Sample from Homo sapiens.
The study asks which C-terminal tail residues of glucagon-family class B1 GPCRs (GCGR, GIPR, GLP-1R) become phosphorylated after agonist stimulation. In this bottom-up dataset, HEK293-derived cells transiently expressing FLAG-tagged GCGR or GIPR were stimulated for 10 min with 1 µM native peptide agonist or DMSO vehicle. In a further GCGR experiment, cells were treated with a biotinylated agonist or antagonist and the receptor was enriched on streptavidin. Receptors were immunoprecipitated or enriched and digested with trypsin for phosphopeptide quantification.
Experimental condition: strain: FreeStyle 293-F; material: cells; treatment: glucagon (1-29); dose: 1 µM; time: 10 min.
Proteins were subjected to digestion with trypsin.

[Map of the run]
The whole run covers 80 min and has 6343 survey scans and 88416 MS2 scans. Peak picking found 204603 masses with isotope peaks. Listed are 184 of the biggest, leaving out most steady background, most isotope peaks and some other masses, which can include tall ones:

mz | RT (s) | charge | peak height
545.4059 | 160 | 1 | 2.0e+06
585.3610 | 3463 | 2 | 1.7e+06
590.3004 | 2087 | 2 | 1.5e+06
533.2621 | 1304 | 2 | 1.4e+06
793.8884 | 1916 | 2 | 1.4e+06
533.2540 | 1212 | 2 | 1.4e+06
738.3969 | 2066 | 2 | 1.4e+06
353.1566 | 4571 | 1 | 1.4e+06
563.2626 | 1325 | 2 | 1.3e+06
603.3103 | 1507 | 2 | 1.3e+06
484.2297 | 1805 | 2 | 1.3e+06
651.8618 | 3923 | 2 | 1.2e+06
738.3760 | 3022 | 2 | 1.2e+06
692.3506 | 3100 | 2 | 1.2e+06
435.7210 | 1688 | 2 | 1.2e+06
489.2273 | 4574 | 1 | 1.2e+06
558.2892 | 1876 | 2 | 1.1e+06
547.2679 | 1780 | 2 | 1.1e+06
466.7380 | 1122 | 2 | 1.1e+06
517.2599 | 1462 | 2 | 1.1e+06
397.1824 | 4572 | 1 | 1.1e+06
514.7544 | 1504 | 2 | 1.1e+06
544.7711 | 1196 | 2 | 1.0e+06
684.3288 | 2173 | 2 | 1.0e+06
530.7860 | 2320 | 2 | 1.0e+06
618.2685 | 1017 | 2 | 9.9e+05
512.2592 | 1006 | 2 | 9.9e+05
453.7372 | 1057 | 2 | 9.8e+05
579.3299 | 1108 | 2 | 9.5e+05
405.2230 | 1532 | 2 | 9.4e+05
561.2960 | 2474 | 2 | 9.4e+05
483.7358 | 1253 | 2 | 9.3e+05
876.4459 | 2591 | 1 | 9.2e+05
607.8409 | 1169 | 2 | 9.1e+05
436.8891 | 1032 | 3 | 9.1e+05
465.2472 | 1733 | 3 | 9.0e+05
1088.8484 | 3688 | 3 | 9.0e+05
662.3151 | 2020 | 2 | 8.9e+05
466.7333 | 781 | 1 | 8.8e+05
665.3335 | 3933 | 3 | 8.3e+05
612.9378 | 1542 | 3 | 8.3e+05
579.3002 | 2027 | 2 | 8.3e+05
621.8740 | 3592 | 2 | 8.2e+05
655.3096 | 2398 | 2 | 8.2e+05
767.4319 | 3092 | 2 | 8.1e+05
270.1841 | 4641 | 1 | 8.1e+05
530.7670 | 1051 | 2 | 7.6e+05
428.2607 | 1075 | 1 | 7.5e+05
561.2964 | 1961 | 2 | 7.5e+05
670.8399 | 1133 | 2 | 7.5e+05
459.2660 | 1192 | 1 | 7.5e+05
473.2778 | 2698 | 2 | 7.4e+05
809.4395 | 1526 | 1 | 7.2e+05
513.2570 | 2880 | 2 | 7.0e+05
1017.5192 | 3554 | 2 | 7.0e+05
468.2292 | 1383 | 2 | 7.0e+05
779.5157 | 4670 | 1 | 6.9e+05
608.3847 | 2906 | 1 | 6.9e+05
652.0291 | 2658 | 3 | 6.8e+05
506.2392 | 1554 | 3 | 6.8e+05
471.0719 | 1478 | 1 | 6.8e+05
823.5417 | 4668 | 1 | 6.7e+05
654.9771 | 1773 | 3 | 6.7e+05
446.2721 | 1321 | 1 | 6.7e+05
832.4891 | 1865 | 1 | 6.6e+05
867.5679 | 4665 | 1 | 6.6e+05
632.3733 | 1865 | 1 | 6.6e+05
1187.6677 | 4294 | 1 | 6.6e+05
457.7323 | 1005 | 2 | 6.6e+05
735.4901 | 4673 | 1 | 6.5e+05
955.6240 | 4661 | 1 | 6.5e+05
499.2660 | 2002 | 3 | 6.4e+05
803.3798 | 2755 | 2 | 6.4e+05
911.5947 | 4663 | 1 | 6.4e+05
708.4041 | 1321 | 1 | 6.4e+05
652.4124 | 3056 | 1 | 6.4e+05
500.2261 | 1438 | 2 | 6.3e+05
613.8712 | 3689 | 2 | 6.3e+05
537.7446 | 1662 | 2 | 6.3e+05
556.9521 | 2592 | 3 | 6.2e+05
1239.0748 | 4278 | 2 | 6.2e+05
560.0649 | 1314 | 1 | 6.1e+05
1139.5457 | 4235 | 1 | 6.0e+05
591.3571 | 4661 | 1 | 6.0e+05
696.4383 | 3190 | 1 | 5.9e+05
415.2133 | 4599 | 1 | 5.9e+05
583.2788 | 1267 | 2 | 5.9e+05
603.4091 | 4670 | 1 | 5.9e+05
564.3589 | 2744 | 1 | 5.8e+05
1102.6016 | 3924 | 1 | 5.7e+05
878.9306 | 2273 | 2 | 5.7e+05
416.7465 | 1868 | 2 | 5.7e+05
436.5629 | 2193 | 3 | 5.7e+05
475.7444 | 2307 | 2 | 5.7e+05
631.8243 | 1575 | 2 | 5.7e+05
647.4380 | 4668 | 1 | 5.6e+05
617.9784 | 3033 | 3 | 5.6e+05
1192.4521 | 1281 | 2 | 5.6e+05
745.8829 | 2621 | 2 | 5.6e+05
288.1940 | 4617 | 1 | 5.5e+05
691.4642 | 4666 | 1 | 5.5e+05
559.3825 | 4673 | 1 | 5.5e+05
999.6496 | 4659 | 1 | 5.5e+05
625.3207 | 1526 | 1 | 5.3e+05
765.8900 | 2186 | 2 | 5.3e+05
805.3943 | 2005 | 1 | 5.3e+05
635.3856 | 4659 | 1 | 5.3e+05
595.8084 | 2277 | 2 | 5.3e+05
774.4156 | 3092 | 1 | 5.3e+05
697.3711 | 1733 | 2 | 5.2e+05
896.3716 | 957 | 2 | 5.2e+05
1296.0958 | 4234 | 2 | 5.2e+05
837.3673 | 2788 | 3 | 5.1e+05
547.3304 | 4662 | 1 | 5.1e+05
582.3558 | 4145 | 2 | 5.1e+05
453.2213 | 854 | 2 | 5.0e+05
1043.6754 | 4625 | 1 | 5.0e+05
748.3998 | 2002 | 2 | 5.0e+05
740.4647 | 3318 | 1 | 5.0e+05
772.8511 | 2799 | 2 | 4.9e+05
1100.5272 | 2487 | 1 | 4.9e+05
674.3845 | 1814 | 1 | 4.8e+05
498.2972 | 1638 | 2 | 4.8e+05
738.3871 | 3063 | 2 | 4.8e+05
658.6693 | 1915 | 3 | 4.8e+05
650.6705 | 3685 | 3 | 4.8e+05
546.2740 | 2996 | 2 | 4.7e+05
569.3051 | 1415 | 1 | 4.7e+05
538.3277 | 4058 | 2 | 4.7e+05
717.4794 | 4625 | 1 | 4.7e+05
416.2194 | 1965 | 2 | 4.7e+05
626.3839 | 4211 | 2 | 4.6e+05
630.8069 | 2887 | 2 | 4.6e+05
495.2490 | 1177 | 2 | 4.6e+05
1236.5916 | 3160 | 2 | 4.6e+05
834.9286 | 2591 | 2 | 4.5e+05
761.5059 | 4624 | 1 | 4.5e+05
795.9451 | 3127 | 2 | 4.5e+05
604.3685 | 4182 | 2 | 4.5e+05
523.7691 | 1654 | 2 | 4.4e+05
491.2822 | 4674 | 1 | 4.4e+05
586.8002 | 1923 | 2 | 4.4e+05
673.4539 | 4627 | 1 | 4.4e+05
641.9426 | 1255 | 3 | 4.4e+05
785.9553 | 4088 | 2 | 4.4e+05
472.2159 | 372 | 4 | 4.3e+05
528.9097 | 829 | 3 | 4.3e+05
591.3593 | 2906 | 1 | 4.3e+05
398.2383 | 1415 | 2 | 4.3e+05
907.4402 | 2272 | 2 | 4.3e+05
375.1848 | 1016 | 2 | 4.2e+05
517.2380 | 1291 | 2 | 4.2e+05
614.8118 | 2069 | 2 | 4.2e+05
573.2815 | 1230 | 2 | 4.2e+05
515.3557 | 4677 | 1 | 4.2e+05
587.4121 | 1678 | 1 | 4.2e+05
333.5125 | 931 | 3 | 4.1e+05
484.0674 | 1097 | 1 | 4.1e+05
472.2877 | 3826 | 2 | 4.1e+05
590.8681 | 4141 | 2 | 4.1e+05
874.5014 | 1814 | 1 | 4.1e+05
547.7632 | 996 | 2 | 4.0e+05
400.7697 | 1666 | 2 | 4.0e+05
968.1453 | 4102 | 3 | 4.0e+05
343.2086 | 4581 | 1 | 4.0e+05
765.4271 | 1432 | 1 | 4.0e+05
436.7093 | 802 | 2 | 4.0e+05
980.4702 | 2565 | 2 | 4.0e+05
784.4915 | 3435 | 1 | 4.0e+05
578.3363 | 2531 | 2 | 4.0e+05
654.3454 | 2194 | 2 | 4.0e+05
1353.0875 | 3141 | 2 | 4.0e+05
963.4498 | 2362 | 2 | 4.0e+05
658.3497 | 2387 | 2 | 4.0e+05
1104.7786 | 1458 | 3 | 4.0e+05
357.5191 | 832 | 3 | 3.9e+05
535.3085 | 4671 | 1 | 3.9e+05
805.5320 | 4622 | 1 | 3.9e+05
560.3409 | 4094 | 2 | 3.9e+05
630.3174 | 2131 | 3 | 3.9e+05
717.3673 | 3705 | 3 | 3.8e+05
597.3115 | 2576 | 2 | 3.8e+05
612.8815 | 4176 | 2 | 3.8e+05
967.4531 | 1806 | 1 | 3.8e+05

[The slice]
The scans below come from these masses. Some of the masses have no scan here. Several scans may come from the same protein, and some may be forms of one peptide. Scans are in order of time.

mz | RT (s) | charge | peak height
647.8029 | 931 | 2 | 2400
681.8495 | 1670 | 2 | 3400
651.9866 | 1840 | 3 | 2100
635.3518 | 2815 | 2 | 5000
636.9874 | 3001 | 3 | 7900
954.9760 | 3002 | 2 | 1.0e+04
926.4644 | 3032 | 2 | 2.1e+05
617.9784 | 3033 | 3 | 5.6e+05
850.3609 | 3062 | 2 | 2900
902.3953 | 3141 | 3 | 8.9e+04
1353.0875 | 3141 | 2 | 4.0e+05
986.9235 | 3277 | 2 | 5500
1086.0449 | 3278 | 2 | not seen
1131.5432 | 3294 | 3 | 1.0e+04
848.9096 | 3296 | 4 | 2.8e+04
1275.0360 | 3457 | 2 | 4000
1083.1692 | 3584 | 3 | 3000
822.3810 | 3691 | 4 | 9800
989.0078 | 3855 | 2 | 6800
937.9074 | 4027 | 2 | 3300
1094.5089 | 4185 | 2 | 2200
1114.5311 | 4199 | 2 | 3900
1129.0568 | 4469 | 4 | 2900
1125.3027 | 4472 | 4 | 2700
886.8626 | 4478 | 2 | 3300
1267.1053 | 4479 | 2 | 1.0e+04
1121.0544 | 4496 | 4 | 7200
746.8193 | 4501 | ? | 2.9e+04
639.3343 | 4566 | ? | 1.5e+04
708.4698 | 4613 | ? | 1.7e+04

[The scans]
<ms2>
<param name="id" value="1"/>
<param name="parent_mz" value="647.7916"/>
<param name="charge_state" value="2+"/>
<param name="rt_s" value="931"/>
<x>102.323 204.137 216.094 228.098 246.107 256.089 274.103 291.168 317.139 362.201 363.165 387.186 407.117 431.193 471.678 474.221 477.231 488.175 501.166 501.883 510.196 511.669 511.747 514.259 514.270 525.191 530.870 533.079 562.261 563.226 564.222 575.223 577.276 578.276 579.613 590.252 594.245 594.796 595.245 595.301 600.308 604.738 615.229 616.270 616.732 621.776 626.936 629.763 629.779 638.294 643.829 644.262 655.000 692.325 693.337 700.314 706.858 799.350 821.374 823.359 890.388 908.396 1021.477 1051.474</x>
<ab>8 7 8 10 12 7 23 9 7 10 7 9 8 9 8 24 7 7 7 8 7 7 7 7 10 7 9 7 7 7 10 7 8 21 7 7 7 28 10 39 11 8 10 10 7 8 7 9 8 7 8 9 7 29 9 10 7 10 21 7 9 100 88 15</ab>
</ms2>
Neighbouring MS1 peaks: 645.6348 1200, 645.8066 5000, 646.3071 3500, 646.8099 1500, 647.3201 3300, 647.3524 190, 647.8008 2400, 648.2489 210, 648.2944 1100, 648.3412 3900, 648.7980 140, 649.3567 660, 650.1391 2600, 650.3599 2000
Rank 1: (+57.02)-SEISENTDASGK (moderate); SE(+57.02)ISENTDASGK (very weak)
The site of the modification is ambiguous.
Peak labels (top candidate):
204.137 y2
291.168 y3
362.201 y4
477.231 y5
578.276 y6
692.325 y7
821.374 y8
908.396 y9
1021.477 y10
274.103 b2
387.186 b3
474.221 b4
890.388 y9-H2O
256.089 b2-H2O
246.107 a2

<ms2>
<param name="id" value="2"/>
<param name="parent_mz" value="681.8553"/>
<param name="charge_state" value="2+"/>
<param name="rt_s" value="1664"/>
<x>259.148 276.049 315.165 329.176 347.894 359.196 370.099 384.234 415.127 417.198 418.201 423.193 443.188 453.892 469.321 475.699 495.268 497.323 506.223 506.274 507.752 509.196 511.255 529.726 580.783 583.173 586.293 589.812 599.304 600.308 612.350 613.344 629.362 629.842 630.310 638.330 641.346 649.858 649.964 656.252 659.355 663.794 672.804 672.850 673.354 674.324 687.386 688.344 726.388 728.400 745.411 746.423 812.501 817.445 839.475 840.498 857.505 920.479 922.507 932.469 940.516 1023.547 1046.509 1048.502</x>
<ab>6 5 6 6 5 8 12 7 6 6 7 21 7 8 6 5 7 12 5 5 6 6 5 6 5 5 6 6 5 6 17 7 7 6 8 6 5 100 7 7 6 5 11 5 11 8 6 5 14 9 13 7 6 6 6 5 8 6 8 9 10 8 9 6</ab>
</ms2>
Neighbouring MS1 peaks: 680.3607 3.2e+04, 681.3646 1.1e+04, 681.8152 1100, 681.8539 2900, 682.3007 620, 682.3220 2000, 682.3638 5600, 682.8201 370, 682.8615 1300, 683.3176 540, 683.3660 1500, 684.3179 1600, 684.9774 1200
Rank 1: RQVLDNLTM(+15.99)EK (very strong)
Peak labels:
423.193 y3
384.234 b3
497.323 b4
612.350 b5
726.388 b6
839.475 b7
940.516 b8
506.223 y4-H2O
922.507 b8-H2O
649.858 prec-CH4SO^2
672.850 prec-H2O^2
673.354 prec-NH3^2

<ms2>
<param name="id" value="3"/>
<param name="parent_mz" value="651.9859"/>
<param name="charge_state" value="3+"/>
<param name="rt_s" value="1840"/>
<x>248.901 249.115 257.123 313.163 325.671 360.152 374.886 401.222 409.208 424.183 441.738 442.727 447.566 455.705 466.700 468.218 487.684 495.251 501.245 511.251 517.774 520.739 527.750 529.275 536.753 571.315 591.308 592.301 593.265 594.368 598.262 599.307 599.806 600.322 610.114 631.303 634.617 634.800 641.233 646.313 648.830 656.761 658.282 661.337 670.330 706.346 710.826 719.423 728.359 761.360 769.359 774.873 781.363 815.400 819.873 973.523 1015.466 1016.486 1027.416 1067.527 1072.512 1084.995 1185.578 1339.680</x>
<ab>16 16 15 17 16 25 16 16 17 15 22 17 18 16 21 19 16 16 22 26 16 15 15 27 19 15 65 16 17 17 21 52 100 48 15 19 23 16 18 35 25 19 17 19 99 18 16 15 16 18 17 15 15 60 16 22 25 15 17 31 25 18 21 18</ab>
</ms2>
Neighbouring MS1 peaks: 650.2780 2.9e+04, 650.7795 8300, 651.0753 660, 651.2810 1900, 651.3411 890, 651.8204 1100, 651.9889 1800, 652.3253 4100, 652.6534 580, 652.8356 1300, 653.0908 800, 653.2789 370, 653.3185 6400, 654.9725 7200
Rank 1: (+57.02)-KWENPGLGAESHTDSLR (weak); KWE(+57.02)NPGLGAESHTDSLR (very weak)
The site of the modification is ambiguous.
Peak labels (top candidate):
591.308 y5
728.359 y6
815.400 y7
1015.466 y9
1072.512 y10
536.753 y10^2
1185.578 y11
670.330 y13^2
501.245 b3
769.359 b6
527.750 y10-H2O^2
661.337 y13-H2O^2
598.262 b4-NH3
781.363 b14-H2O^2
646.313 prec-NH3^3

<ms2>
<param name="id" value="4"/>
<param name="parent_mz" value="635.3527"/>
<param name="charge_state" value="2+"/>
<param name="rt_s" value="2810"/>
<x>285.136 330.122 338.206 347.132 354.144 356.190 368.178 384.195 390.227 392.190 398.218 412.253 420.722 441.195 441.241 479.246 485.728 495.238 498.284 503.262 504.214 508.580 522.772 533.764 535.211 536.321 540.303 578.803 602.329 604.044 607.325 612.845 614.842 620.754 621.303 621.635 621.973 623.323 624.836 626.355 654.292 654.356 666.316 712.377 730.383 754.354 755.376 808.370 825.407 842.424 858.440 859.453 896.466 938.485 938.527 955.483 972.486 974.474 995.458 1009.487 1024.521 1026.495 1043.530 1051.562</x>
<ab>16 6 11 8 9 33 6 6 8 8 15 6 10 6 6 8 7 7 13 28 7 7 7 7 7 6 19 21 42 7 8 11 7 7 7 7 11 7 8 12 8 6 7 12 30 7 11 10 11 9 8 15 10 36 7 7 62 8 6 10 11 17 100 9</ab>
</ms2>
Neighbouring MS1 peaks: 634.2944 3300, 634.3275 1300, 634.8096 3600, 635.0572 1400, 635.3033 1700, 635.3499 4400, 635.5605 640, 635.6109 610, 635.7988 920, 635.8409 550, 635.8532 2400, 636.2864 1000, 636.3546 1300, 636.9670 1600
Rank 1: LLANQQVFHIS (very strong)
Peak labels:
356.190 y3
503.262 y4
602.329 y5
730.383 y6
858.440 y7
972.486 y8
1043.530 y9
578.803 y10^2
412.253 b4
540.303 b5
1051.562 b9
712.377 y6-H2O
420.722 y7-H2O^2
1026.495 y9-NH3
626.355 prec-H2O^2
398.218 int FHI

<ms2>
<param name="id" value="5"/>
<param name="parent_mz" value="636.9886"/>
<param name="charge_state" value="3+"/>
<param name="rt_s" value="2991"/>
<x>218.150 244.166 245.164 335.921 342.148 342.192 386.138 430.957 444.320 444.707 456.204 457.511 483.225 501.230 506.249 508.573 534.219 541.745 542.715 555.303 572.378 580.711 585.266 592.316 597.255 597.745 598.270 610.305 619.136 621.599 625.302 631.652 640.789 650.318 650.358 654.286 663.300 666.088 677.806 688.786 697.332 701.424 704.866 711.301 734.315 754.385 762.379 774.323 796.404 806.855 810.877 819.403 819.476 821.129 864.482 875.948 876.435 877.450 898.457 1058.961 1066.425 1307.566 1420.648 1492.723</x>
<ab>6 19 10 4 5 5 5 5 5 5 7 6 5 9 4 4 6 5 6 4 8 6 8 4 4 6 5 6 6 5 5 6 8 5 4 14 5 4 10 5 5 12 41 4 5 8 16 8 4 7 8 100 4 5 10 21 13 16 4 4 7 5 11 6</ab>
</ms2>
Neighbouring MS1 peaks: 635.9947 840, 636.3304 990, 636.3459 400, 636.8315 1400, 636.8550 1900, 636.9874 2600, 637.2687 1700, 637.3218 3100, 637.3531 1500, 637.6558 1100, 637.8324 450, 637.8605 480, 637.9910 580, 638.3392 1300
Rank 1: (+57.02)-TLNDMRQEYEQLIAK (strong)
Peak labels:
218.150 y2
444.320 y4
572.378 y5
701.424 y6
864.482 y7
704.866 y11^2
762.379 y12^2
819.403 y13^2
875.948 y14^2
501.230 b4
483.225 b4-H2O
244.166 a2

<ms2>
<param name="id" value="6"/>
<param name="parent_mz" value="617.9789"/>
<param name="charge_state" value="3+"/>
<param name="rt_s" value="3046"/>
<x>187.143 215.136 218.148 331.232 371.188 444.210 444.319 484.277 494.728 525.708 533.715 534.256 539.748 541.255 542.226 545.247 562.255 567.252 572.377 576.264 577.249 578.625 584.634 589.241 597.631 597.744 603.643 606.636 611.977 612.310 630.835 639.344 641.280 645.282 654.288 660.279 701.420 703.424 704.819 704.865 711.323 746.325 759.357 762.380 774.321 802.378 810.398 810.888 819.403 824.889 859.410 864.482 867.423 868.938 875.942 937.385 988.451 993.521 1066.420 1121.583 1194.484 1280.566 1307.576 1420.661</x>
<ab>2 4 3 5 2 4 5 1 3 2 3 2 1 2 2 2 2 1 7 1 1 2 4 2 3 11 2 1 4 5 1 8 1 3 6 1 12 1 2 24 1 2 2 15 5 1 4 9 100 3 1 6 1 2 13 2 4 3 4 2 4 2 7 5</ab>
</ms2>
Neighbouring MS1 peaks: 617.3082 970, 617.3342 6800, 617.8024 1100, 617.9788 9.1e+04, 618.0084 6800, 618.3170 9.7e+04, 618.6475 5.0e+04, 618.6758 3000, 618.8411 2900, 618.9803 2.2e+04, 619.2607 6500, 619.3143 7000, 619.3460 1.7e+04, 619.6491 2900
Compared with scan 5, this peptide measures about 57.03 Da lighter. The peaks in common include that scan's y4, y5, y6, y7, y11^2, y12^2, y13^2 and y14^2. Moved by the same mass: that scan's b4 to 444.210.
Rank 1: TLNDMRQEYEQLIAK (very strong)
Peak labels:
218.148 y2
331.232 y3
444.319 y4
572.377 y5
701.420 y6
864.482 y7
993.521 y8
1121.583 y9
639.344 y10^2
704.865 y11^2
762.380 y12^2
819.403 y13^2
875.942 y14^2
215.136 b2
444.210 b4
859.410 b7
988.451 b8
494.728 b8^2
576.264 b9^2
1280.566 b10
704.819 b11^2
630.835 y10-NH3^2
810.398 y13-H2O^2
810.888 y13-NH3^2
867.423 y14-NH3^2
567.252 b9-H2O^2
187.143 a2
611.977 prec-H2O^3
612.310 prec-NH3^3
484.277 int EQLI
534.256 int YEQL
545.247 int MRQE

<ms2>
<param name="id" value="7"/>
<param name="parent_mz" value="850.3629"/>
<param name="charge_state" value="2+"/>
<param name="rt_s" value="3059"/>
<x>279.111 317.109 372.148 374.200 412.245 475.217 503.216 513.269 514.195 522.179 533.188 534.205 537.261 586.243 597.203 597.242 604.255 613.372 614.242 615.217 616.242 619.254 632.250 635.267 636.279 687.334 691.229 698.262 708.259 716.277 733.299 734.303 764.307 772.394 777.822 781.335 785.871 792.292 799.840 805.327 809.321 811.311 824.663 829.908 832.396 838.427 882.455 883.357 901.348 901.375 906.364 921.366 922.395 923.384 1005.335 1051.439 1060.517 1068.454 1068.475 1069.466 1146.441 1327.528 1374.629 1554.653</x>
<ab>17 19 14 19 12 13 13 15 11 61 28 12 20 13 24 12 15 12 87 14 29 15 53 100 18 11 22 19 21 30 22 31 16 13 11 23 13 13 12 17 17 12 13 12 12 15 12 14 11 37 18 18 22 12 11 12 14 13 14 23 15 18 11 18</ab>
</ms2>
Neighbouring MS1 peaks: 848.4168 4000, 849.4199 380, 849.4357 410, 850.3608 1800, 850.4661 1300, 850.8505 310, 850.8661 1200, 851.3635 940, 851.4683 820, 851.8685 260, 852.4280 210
Rank 1: NSDDTVTWDEYNIQ (very strong)
Peak labels:
374.200 y3
537.261 y4
781.335 y6
1068.454 y8
317.109 b3
533.188 b5
632.250 b6
733.299 b7
764.307 y6-NH3
1051.439 y8-NH3
614.242 b6-H2O
615.217 b6-NH3
716.277 b7-NH3
901.375 b8-H2O
1146.441 b10-NH3
604.255 a6
522.179 int DEYN

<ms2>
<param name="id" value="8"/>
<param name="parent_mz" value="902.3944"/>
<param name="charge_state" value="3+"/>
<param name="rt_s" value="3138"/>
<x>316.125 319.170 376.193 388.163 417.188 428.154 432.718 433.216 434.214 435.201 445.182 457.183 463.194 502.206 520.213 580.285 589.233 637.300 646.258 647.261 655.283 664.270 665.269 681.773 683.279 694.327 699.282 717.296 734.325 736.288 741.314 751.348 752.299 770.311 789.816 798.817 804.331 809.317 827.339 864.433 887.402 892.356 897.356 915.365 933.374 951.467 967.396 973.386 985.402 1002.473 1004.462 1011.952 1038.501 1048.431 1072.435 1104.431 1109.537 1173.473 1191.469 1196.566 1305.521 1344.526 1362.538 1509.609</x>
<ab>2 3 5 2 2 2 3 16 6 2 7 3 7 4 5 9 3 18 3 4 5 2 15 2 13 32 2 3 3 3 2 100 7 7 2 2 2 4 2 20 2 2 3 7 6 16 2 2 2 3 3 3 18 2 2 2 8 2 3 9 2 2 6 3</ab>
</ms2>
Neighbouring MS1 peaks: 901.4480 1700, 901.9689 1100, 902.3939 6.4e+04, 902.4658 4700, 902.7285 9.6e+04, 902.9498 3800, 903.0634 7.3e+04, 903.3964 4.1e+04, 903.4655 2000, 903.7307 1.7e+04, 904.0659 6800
Rank 1: GGGGSFGYSYGGGSGGGFSASSLGGGFGGGSR (very strong)
Peak labels:
319.170 y3
376.193 y4
433.216 y5
580.285 y6
637.300 y7
694.327 y8
751.348 y9
864.433 y10
432.718 y10^2
951.467 y11
1038.501 y12
1109.537 y13
1196.566 y14
1011.952 y24^2
316.125 b5
463.194 b6
520.213 b7
683.279 b8
770.311 b9
933.374 b10
1104.431 b13
1191.469 b14
1305.521 b16
1362.538 b17
1509.609 b18
734.325 y9-NH3
445.182 b6-H2O
502.206 b7-H2O
665.269 b8-H2O
752.299 b9-H2O
915.365 b10-H2O
1173.473 b14-H2O
1344.526 b17-H2O
435.201 a6
655.283 a8

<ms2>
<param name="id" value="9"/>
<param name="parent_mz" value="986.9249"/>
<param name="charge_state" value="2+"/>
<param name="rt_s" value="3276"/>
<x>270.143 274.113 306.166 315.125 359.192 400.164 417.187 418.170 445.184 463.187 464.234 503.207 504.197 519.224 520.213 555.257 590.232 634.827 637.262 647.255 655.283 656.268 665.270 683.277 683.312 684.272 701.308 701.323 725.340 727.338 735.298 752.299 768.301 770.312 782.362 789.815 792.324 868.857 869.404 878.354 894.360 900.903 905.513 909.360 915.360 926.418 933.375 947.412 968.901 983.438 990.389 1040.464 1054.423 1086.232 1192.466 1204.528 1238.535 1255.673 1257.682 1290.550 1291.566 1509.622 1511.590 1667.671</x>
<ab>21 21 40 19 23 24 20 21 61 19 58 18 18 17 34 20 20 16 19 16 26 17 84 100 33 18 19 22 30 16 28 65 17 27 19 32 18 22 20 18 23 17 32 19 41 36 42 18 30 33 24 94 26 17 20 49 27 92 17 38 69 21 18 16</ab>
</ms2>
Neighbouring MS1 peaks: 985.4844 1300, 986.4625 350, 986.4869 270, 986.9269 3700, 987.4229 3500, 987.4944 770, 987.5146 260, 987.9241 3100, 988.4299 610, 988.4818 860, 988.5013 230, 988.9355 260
Against scan 8, the neutral mass is about 732.33 Da lighter. Shared peaks include scan 8's b6, b7, b8, b9, b10 and b18. Moved by the same mass: that scan's y14 to 464.234 (y5 here).
Rank 1: GGGGSFGYSYGGGSGGGFSASSL (very strong)
Peak labels:
306.166 y3
464.234 y5
725.340 y8
782.362 y9
869.404 y10
926.418 y11
983.438 y12
1040.464 y13
1290.550 y15
463.187 b6
520.213 b7
683.277 b8
770.312 b9
933.375 b10
990.389 b11
1509.622 b18
1667.671 b20
359.192 y4-H2O
445.184 b6-H2O
665.270 b8-H2O
752.299 b9-H2O
915.360 b10-H2O
655.283 a8

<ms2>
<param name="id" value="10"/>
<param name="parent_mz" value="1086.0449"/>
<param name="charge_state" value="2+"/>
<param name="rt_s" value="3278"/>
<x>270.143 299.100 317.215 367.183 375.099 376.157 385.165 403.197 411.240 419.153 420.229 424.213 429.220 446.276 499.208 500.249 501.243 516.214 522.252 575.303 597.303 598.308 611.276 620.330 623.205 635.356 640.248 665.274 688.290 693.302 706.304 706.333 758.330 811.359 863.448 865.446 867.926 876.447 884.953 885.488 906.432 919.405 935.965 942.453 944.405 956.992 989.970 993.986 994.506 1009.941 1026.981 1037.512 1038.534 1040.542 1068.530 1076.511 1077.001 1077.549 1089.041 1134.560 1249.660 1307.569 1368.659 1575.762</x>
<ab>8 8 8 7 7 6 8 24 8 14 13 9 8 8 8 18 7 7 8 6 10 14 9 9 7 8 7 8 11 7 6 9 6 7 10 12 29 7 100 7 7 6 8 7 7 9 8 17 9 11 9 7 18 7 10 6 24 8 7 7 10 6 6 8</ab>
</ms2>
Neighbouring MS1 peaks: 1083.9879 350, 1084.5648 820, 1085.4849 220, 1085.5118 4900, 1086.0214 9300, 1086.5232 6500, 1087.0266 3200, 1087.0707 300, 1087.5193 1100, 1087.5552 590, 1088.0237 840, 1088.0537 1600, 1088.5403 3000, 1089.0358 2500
Rank 1: IAW(+31.99)PPPTELGSSGSALEEGIK (weak)
Peak labels:
317.215 y3
575.303 y5
1077.549 y11
1134.560 y12
884.953 y18^2
993.986 y19^2
403.197 b3
500.249 b4
597.303 b5
906.432 b8-H2O
522.252 int PPPTE

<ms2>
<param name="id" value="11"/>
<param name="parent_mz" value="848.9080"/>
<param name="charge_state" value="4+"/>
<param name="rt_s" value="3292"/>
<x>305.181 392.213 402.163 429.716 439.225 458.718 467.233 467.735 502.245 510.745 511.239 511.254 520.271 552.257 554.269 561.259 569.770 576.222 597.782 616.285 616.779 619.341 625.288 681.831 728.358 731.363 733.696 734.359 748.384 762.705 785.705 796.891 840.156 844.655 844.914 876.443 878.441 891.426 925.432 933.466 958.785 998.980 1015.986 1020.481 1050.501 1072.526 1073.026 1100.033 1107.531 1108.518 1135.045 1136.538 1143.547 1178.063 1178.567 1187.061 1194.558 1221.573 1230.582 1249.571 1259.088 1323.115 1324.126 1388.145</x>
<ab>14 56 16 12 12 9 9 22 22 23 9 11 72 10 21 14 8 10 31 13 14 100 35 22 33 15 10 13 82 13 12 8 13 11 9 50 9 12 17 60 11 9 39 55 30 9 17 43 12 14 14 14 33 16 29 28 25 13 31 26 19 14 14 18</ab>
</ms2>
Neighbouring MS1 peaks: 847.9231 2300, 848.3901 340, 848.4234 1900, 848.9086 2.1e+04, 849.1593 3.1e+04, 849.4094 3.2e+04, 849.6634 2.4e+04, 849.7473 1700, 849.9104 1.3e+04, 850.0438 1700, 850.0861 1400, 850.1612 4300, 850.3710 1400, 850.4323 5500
Rank 1: KDIENQYETQITQIEHEVSSSGQEVQSSAK (very strong)
Peak labels:
305.181 y3
392.213 y4
520.271 y5
619.341 y6
748.384 y7
876.443 y8
933.466 y9
467.233 y9^2
1107.531 y11
554.269 y11^2
1194.558 y12
597.782 y12^2
1015.986 y19^2
1072.526 y20^2
728.358 b6
891.426 b7
561.259 b9^2
1249.571 b10
625.288 b10^2
681.831 b11^2
1050.501 b17^2
1100.033 b18^2
733.696 b18^3
1143.547 b19^2
762.705 b19^3
1187.061 b20^2
1230.582 b21^2
1259.088 b22^2
1323.115 b23^2
925.432 b24^3
731.363 y7-NH3
429.716 y8-H2O^2
458.718 y9-NH3^2
502.245 y10-NH3^2
1324.126 y24-H2O^2
1388.145 y25-H2O^2
552.257 b9-H2O^2
616.285 b10-H2O^2
616.779 b10-NH3^2
1135.045 b19-NH3^2
1178.063 b20-H2O^2
1178.567 b20-NH3^2
1221.573 b21-H2O^2
844.655 prec-NH3^4
402.163 int SGQE
1073.026 y20^2 isotope

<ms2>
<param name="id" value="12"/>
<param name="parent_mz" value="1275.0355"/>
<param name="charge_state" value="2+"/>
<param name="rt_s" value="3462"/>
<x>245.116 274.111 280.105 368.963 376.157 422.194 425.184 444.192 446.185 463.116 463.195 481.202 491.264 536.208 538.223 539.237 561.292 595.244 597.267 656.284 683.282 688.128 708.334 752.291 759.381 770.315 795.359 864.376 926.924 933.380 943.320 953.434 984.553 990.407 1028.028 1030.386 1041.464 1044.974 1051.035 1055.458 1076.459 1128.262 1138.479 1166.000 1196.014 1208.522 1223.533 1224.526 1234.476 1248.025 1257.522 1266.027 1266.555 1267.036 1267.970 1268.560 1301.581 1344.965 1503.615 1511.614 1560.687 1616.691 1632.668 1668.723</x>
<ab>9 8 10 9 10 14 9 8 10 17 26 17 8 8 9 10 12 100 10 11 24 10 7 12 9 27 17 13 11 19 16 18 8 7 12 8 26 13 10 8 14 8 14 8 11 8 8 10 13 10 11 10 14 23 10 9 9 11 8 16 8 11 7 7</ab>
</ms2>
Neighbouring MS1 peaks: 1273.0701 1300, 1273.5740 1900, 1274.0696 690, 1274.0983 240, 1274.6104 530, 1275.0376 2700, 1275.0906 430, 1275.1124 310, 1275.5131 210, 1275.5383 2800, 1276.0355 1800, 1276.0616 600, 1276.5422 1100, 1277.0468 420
Relative to scan 8, this peptide measures about 156.10 Da lighter. Shared peaks include scan 8's b6, b8, b9 and b10. Moved by the same mass: that scan's y7 to 481.202 (y6 here), y8 to 538.223 (y7 here), y9 to 595.244 (y8 here), y10 to 708.334 (y9 here), y11 to 795.359 (y10 here).
Rank 1: GGGGSFGYSYGGGSGGGFSASSLGGGFGGGS (strong)
Peak labels:
481.202 y6
538.223 y7
595.244 y8
708.334 y9
795.359 y10
953.434 y12
1301.581 y16
1616.691 y21
463.195 b6
683.282 b8
770.315 b9
933.380 b10
990.407 b11
864.376 y11-H2O
752.291 b9-H2O
1266.027 prec-H2O^2

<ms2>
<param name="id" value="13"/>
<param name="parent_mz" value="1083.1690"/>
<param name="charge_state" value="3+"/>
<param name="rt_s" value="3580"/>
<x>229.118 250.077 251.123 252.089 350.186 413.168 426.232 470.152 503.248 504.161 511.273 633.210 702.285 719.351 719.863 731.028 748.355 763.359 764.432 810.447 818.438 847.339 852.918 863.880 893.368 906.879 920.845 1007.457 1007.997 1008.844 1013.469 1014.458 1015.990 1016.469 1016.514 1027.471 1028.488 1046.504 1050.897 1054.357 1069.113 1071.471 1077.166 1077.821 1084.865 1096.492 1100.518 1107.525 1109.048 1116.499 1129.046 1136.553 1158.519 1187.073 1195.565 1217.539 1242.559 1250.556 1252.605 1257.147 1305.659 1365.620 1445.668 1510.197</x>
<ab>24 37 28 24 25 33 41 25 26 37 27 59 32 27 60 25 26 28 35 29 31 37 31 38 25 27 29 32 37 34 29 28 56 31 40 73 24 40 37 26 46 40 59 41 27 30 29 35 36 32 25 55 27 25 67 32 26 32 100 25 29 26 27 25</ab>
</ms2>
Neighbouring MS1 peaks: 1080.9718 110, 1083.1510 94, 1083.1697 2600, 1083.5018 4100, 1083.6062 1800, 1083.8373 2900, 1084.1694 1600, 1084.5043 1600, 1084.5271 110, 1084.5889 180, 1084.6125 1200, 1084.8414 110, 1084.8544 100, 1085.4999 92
Rank 1: DIEN(-17.03)QYETQITQIEHEVSSSGQEVQSSAK (very weak); DIENQ(-17.03)YETQITQIEHEVSSSGQEVQSSAK (very weak)
The site of the modification is ambiguous.
Peak labels (top candidate):
1107.525 y11
1015.990 y19^2
1136.553 y21^2
1187.073 y22^2
1445.668 y26^2
1510.197 y27^2
229.118 b2
1217.539 b10
1027.471 b17^2
1250.556 b22^2
503.248 y5-NH3
1077.166 prec-H2O^3

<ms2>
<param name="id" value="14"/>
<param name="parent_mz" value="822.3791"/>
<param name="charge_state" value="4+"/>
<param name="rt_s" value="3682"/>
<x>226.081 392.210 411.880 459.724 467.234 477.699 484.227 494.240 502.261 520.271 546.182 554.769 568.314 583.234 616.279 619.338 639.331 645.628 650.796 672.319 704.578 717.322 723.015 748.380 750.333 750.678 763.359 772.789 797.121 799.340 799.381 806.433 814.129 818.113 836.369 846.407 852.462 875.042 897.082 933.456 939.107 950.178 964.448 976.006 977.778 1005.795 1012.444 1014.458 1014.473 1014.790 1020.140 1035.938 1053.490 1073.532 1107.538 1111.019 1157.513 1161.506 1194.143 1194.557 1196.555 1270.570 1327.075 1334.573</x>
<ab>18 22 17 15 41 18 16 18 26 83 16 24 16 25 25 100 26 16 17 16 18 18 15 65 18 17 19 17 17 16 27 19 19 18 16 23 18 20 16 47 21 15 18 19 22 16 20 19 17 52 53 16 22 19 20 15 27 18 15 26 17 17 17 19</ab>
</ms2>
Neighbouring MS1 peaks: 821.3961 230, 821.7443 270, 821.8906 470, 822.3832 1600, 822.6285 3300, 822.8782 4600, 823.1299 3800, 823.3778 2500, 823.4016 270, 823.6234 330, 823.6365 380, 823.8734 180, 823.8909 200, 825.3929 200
Rank 1: DIENQYETQITQIEHEVSSSGQEVQSSAK with a sodium ion in place of a proton (+21.982 Da) (unlocalised) (weak)
Peak labels:
392.210 y4
520.271 y5
619.338 y6
748.380 y7
933.456 y9
467.234 y9^2
1107.538 y11
1194.557 y12
1020.140 y27^3
1334.573 b23^2
502.261 y5-H2O
836.369 y16-NH3^2
818.113 prec-NH3^4

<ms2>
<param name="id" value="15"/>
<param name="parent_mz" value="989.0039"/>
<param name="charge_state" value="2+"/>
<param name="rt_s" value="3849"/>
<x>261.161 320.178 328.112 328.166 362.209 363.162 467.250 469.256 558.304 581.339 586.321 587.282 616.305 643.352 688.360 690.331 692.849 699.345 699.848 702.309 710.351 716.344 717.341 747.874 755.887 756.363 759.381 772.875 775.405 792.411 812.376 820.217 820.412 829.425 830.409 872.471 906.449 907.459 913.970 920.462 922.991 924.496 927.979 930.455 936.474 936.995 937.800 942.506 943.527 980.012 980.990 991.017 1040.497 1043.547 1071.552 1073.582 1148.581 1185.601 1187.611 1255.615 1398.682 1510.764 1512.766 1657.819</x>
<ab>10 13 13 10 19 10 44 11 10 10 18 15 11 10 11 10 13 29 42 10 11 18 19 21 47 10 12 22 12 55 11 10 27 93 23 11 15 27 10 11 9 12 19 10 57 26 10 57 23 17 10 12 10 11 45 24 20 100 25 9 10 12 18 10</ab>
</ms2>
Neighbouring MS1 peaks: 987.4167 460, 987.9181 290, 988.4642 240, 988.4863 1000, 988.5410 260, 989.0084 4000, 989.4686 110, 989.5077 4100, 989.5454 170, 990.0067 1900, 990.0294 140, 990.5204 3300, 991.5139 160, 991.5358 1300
Rank 1: KLSEEEILENPDLFLTS (very strong)
Peak labels:
320.178 y3
467.250 y4
792.411 y7
906.449 y8
1148.581 y10
716.344 b6
829.425 b7
942.506 b8
1071.552 b9
1185.601 b10
699.345 b12^2
1510.764 b13
755.887 b13^2
1657.819 b14
936.474 b16^2
924.496 b8-H2O
690.331 b12-H2O^2
820.412 b14-H2O^2
927.979 b16-NH3^2
980.012 prec-H2O^2
261.161 int LF
586.321 int PDLFL
699.848 b12^2 isotope

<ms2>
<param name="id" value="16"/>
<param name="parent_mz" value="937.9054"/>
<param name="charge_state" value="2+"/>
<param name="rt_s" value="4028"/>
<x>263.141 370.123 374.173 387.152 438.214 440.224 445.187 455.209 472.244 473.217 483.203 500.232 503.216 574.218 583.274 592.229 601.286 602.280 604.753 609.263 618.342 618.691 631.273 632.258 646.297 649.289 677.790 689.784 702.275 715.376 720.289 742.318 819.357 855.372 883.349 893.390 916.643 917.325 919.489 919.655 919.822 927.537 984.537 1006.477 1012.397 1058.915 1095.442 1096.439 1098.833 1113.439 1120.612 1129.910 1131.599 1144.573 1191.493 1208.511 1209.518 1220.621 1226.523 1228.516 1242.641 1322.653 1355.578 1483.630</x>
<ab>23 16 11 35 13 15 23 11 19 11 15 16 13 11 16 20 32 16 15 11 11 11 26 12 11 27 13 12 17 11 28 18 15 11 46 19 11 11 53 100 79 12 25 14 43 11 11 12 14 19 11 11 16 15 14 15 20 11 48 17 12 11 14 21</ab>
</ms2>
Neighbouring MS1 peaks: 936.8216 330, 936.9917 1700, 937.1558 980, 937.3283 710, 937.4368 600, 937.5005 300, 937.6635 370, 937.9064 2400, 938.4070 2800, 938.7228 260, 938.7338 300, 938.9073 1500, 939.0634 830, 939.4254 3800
Rank 1: SDLEM(+15.99)QYETLQEELM (very strong)
Peak labels:
263.141 y2
649.289 y5
445.187 b4
592.229 b5
720.289 b6
883.349 b7
1012.397 b8
1113.439 b9
1226.523 b10
1483.630 b12
374.173 y3-H2O
503.216 y4-H2O
631.273 y5-H2O
632.258 y5-NH3
574.218 b5-H2O
702.275 b6-H2O
819.357 b7-CH4SO
1095.442 b9-H2O
1208.511 b10-H2O
1209.518 b10-NH3
387.152 int QEE
472.244 int ETLQ
500.232 int LQEE
1096.439 b9-H2O isotope

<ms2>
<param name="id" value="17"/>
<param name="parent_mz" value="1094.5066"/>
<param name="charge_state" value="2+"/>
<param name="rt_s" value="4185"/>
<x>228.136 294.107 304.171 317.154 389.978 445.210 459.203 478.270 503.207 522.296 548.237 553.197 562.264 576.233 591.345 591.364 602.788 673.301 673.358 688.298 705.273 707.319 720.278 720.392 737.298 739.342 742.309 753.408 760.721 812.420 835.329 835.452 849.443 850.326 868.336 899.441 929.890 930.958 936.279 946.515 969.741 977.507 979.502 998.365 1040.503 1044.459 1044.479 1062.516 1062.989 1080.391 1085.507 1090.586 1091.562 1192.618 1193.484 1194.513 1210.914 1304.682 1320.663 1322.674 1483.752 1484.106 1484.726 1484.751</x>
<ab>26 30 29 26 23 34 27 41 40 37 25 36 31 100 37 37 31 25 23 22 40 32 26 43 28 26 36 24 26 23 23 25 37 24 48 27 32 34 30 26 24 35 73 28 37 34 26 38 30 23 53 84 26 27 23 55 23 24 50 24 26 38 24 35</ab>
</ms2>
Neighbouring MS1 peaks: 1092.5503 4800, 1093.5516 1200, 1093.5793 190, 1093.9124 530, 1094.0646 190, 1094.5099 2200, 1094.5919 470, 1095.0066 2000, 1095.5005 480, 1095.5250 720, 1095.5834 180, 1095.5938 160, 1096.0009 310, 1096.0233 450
Rank 1: SDLEMQ(+0.98)YETLQEELM(+15.99)ALK (strong)
Peak labels:
478.270 y4
591.345 y5
720.392 y6
849.443 y7
977.507 y8
1090.586 y9
1320.663 y11
1483.752 y12
576.233 b5
705.273 b6
868.336 b7
850.326 b7-H2O
1193.484 b10-H2O
548.237 a5
1085.507 prec-H2O^2
553.197 int EMQ(+0.98)Y
1484.751 y12 isotope

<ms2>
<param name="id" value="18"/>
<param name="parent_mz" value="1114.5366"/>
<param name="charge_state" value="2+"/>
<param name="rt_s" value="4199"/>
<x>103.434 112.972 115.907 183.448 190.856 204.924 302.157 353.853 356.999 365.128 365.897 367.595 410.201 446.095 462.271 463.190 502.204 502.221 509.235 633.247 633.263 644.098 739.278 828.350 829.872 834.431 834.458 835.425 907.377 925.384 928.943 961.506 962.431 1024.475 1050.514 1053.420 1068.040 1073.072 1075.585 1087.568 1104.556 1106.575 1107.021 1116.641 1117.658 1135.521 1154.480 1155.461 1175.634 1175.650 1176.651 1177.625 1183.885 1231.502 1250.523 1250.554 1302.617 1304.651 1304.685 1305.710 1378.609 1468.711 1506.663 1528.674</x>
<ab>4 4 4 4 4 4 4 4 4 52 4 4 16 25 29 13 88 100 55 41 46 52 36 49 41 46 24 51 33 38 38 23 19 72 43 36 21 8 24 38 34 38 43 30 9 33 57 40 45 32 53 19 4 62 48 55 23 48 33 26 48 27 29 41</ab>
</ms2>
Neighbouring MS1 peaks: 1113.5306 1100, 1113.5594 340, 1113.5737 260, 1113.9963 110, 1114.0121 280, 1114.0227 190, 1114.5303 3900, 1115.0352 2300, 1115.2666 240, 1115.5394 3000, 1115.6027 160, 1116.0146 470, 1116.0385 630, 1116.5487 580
Rank 1: (+57.02)-SDLEMQYETLQEELMALK (weak)
Peak labels:
462.271 y4
961.506 y8
1175.634 y10
1304.685 y11
502.221 b4
633.247 b5
1053.420 b8
1154.480 b9
1250.523 b10-NH3
1378.609 b11-NH3
1506.663 b12-H2O

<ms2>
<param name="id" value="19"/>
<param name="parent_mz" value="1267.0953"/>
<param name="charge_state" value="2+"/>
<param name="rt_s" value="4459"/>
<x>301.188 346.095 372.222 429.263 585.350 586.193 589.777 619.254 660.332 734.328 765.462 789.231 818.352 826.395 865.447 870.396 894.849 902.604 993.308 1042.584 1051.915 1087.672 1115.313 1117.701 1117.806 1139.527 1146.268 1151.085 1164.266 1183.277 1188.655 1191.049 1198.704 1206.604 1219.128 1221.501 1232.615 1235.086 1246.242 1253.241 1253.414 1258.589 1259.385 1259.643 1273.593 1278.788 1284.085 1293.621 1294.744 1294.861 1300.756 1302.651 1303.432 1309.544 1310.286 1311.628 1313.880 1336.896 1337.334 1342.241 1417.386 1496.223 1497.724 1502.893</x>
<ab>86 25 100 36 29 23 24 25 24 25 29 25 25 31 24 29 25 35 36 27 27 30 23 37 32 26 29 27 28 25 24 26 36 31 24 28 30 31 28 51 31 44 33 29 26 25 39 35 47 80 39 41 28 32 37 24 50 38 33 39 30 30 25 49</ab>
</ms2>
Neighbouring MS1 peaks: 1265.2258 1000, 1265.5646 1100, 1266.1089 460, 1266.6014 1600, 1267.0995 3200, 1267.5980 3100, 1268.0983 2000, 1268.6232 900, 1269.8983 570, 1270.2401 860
Rank 1: no confident match

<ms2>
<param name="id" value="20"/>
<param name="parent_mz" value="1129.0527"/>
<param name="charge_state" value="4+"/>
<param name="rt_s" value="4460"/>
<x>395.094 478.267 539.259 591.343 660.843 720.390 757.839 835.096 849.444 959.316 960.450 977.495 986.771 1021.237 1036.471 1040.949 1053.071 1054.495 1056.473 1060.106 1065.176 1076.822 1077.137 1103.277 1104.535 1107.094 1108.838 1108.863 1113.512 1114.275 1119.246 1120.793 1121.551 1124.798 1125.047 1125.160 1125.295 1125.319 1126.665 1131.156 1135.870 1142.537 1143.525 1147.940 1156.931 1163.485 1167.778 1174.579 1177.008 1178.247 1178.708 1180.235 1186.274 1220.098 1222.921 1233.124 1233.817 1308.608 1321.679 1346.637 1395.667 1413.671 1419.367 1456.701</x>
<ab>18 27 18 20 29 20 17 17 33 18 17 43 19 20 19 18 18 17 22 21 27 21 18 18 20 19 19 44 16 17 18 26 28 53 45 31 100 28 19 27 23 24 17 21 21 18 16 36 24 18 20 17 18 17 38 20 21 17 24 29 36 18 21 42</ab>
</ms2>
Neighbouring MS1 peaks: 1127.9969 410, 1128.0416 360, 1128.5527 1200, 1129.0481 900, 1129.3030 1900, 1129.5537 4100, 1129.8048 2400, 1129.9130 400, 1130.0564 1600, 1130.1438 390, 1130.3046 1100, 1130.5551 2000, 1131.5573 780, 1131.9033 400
Rank 1: QGVDADINGLRQVLDNLTM(+15.99)EKSDLEMQYETLQEELM(+15.99)ALK (very weak); QGVDADINGLRQVLDNLTMEKSDLEM(+15.99)QYETLQEELM(+15.99)ALK (very weak)
The site of the modification is ambiguous.
Peak labels (top candidate):
478.267 y4
591.343 y5
720.390 y6
849.444 y7
977.495 y8
660.843 y11^2
1346.637 y22^2
1321.679 b24^2
1065.176 b28^3
1174.579 y10-NH3
1121.551 b11-H2O
1124.798 prec-NH3^4
1125.047 prec-NH3^4 isotope
1125.295 prec-NH3^4 2nd isotope

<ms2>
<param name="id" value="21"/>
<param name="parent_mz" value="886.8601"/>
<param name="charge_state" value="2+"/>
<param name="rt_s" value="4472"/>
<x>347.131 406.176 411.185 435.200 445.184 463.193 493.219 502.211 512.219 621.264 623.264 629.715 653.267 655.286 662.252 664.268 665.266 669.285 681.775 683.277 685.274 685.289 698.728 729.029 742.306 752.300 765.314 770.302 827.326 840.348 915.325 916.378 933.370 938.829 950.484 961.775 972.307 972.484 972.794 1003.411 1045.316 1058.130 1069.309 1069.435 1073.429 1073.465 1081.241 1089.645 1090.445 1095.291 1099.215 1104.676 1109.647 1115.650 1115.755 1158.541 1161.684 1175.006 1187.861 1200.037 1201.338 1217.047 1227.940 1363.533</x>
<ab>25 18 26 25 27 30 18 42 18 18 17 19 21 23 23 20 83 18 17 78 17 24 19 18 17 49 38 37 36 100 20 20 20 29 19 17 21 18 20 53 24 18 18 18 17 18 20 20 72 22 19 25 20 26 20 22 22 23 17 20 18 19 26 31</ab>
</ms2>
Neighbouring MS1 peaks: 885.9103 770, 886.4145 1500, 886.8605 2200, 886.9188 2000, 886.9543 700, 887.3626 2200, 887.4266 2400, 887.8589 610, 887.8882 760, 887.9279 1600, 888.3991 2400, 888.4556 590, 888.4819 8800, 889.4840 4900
Compared with scan 9, this peptide measures about 200.13 Da lighter. Recurring here: that scan's b6, b8, b9 and b10. Shifted by that mass: that scan's y10 to 669.285 (y8 here), y13 to 840.348 (y11 here).
Rank 1: GGGGSFGYSYGGGSGGGFSAS (strong)
Peak labels:
411.185 y4
669.285 y8
840.348 y11
1003.411 y12
1090.445 y13
463.193 b6
683.277 b8
770.302 b9
933.370 b10
765.314 y10-H2O
445.184 b6-H2O
502.211 b7-H2O
665.266 b8-H2O
752.300 b9-H2O
435.200 a6
655.286 a8

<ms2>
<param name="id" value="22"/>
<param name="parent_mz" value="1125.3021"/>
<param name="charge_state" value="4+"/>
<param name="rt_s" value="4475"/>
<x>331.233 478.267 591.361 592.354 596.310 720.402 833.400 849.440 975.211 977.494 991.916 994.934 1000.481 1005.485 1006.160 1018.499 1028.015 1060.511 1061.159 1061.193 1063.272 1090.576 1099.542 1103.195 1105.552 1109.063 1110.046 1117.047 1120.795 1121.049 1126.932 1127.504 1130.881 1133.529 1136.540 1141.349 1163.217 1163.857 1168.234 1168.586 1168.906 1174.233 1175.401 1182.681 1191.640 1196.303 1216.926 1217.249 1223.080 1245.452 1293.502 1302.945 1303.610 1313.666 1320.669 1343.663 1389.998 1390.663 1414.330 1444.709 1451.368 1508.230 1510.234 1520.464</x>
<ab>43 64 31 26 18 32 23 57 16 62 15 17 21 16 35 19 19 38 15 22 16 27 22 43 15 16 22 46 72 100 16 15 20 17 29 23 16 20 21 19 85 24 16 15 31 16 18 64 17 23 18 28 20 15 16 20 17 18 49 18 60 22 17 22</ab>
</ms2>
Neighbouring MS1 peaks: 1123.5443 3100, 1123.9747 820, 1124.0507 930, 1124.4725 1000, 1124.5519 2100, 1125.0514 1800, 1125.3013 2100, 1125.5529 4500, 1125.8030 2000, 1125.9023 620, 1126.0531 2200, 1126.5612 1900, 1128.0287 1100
Rank 1: QGVDADIN(+0.98)GLRQVLDNLTMEKSDLEMQYETLQEELM(+15.99)ALK (very weak); QGVDADINGLRQVLDNLTMEKSDLEMQYETLQEELM(+15.99)ALK with an M+1 precursor (very weak); QGVDADINGLRQVLDNLTMEKSDLEMQ(+0.98)YETLQEELM(+15.99)ALK (very weak); Q(+0.98)GVDADINGLRQVLDNLTMEKSDLEMQYETLQEELM(+15.99)ALK (very weak)
Peak labels (top candidate):
331.233 y3
478.267 y4
591.361 y5
720.402 y6
849.440 y7
977.494 y8
1090.576 y9
1191.640 y10
596.310 y10^2
1320.669 y11
1028.015 b19^2
1508.230 b27^2
1103.195 b29^3
1217.249 b32^3
1389.998 b36^3
1451.368 b38^3
1120.795 prec-H2O^4
1121.049 prec-NH3^4

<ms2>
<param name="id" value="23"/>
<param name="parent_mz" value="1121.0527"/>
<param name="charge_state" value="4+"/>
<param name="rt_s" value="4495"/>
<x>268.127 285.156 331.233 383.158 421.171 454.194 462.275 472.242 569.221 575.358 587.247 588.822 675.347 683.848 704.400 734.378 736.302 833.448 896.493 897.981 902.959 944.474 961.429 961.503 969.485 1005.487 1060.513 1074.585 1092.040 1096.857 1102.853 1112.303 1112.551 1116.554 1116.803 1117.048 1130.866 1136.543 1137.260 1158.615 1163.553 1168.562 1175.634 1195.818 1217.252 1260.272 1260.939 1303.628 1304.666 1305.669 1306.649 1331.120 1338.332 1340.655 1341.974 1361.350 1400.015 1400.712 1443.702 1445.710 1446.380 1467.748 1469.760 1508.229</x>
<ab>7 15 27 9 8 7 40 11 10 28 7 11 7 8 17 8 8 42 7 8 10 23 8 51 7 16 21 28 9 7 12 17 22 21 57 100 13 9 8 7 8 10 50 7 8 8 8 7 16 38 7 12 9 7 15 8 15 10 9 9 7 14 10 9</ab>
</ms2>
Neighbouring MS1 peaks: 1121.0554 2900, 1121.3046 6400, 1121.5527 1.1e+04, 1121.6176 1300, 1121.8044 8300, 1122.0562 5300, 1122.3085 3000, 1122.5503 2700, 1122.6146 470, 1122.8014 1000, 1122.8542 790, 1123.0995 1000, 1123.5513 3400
Rank 1: QGVDADINGLRQVLDNLTMEKSDLEMQYETLQEELMALK (strong)
Peak labels:
331.233 y3
462.275 y4
575.358 y5
704.400 y6
833.448 y7
961.503 y8
1074.585 y9
1175.634 y10
1304.666 y11
1467.748 y12
734.378 y12^2
1361.350 y35^3
285.156 b3
683.848 b13^2
1092.040 b20^2
1443.702 b26^2
1005.487 b27^3
1102.853 b29^3
1136.543 b30^3
1340.655 b35^3
1445.710 b38^3
944.474 y8-NH3
472.242 y8-H2O^2
1158.615 y10-NH3
268.127 b3-NH3
383.158 b4-NH3
454.194 b5-NH3
569.221 b6-NH3
675.347 b13-NH3^2
902.959 b17-NH3^2
1116.554 prec-H2O^4
1116.803 prec-NH3^4
421.171 int QYE
1117.048 prec-NH3^4 isotope

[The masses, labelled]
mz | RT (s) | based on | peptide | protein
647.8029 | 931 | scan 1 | (+57.02)-SEISENTDASGK (uncertain) | LIMA1, if the peptide is right
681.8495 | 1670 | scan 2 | RQVLDNLTM(+15.99)EK | KRT9 (or a close relative), a contaminant
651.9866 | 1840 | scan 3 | (+57.02)-KWENPGLGAESHTDSLR (uncertain) | LIMA1, if the peptide is right
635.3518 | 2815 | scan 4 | LLANQQVFHIS | LIMA1
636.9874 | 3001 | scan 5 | (+57.02)-TLNDMRQEYEQLIAK | KRT9 (or a close relative), a contaminant
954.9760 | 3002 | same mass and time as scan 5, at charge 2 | (+57.02)-TLNDMRQEYEQLIAK | KRT9 (or a close relative), a contaminant
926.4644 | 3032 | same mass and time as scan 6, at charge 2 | TLNDMRQEYEQLIAK | KRT9 (or a close relative), a contaminant
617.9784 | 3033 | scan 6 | TLNDMRQEYEQLIAK | KRT9 (or a close relative), a contaminant
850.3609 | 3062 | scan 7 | NSDDTVTWDEYNIQ | RCN2
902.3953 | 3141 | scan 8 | GGGGSFGYSYGGGSGGGFSASSLGGGFGGGSR | KRT9 (or a close relative), a contaminant
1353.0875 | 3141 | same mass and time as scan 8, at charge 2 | GGGGSFGYSYGGGSGGGFSASSLGGGFGGGSR | KRT9 (or a close relative), a contaminant
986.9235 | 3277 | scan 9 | GGGGSFGYSYGGGSGGGFSASSL | KRT9 (or a close relative), a contaminant
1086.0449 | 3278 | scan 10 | IAW(+31.99)PPPTELGSSGSALEEGIK (only a guess) | LIMA1, if the peptide is right
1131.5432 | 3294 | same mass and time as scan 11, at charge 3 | KDIENQYETQITQIEHEVSSSGQEVQSSAK | KRT9 (or a close relative), a contaminant
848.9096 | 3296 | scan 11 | KDIENQYETQITQIEHEVSSSGQEVQSSAK | KRT9 (or a close relative), a contaminant
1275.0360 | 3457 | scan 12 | GGGGSFGYSYGGGSGGGFSASSLGGGFGGGS | KRT9 (or a close relative), a contaminant
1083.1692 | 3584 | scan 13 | DIEN(-17.03)QYETQITQIEHEVSSSGQEVQSSAK (only a guess) | KRT9 (or a close relative), a contaminant, if the peptide is right
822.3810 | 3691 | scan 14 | DIENQYETQITQIEHEVSSSGQEVQSSAK with a sodium ion in place of a proton (+21.982 Da); the site is not settled (only a guess) | KRT9 (or a close relative), a contaminant, if the peptide is right
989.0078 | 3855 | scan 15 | KLSEEEILENPDLFLTS | RCN2
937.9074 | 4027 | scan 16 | SDLEM(+15.99)QYETLQEELM | KRT9 (or a close relative), a contaminant
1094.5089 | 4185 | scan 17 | SDLEMQ(+0.98)YETLQEELM(+15.99)ALK | KRT9 (or a close relative), a contaminant
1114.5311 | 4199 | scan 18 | (+57.02)-SDLEMQYETLQEELMALK (only a guess) | KRT9 (or a close relative), a contaminant, if the peptide is right
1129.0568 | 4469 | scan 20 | QGVDADINGLRQVLDNLTM(+15.99)EKSDLEMQYETLQEELM(+15.99)ALK (only a guess) | KRT9 (or a close relative), a contaminant, if the peptide is right
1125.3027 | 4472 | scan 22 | QGVDADIN(+0.98)GLRQVLDNLTMEKSDLEMQYETLQEELM(+15.99)ALK (only a guess) | KRT9 (or a close relative), a contaminant, if the peptide is right
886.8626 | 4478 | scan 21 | GGGGSFGYSYGGGSGGGFSAS | KRT9 (or a close relative), a contaminant
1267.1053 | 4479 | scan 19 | unknown | -
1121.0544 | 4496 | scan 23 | QGVDADINGLRQVLDNLTMEKSDLEMQYETLQEELMALK | KRT9 (or a close relative), a contaminant
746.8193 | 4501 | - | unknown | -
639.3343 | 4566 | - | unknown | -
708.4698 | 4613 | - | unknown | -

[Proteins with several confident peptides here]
- Scans 2, 5, 6, 8, 9, 11, 12, 16, 17, 21 and 23: 10 peptides of Keratin, type I cytoskeletal 9 (KRT9, P35527), a common contaminant. These scans cover residues 64-95, 251-289, 322-336 and 339-368 of its 623 residues. Scans 13, 14, 18, 20 and 22 may belong here too.
- Scans 7 and 15: 2 peptides of Reticulocalbin-2 (RCN2, Q14257). These scans cover residues 112-125 and 282-298 of its 317 residues.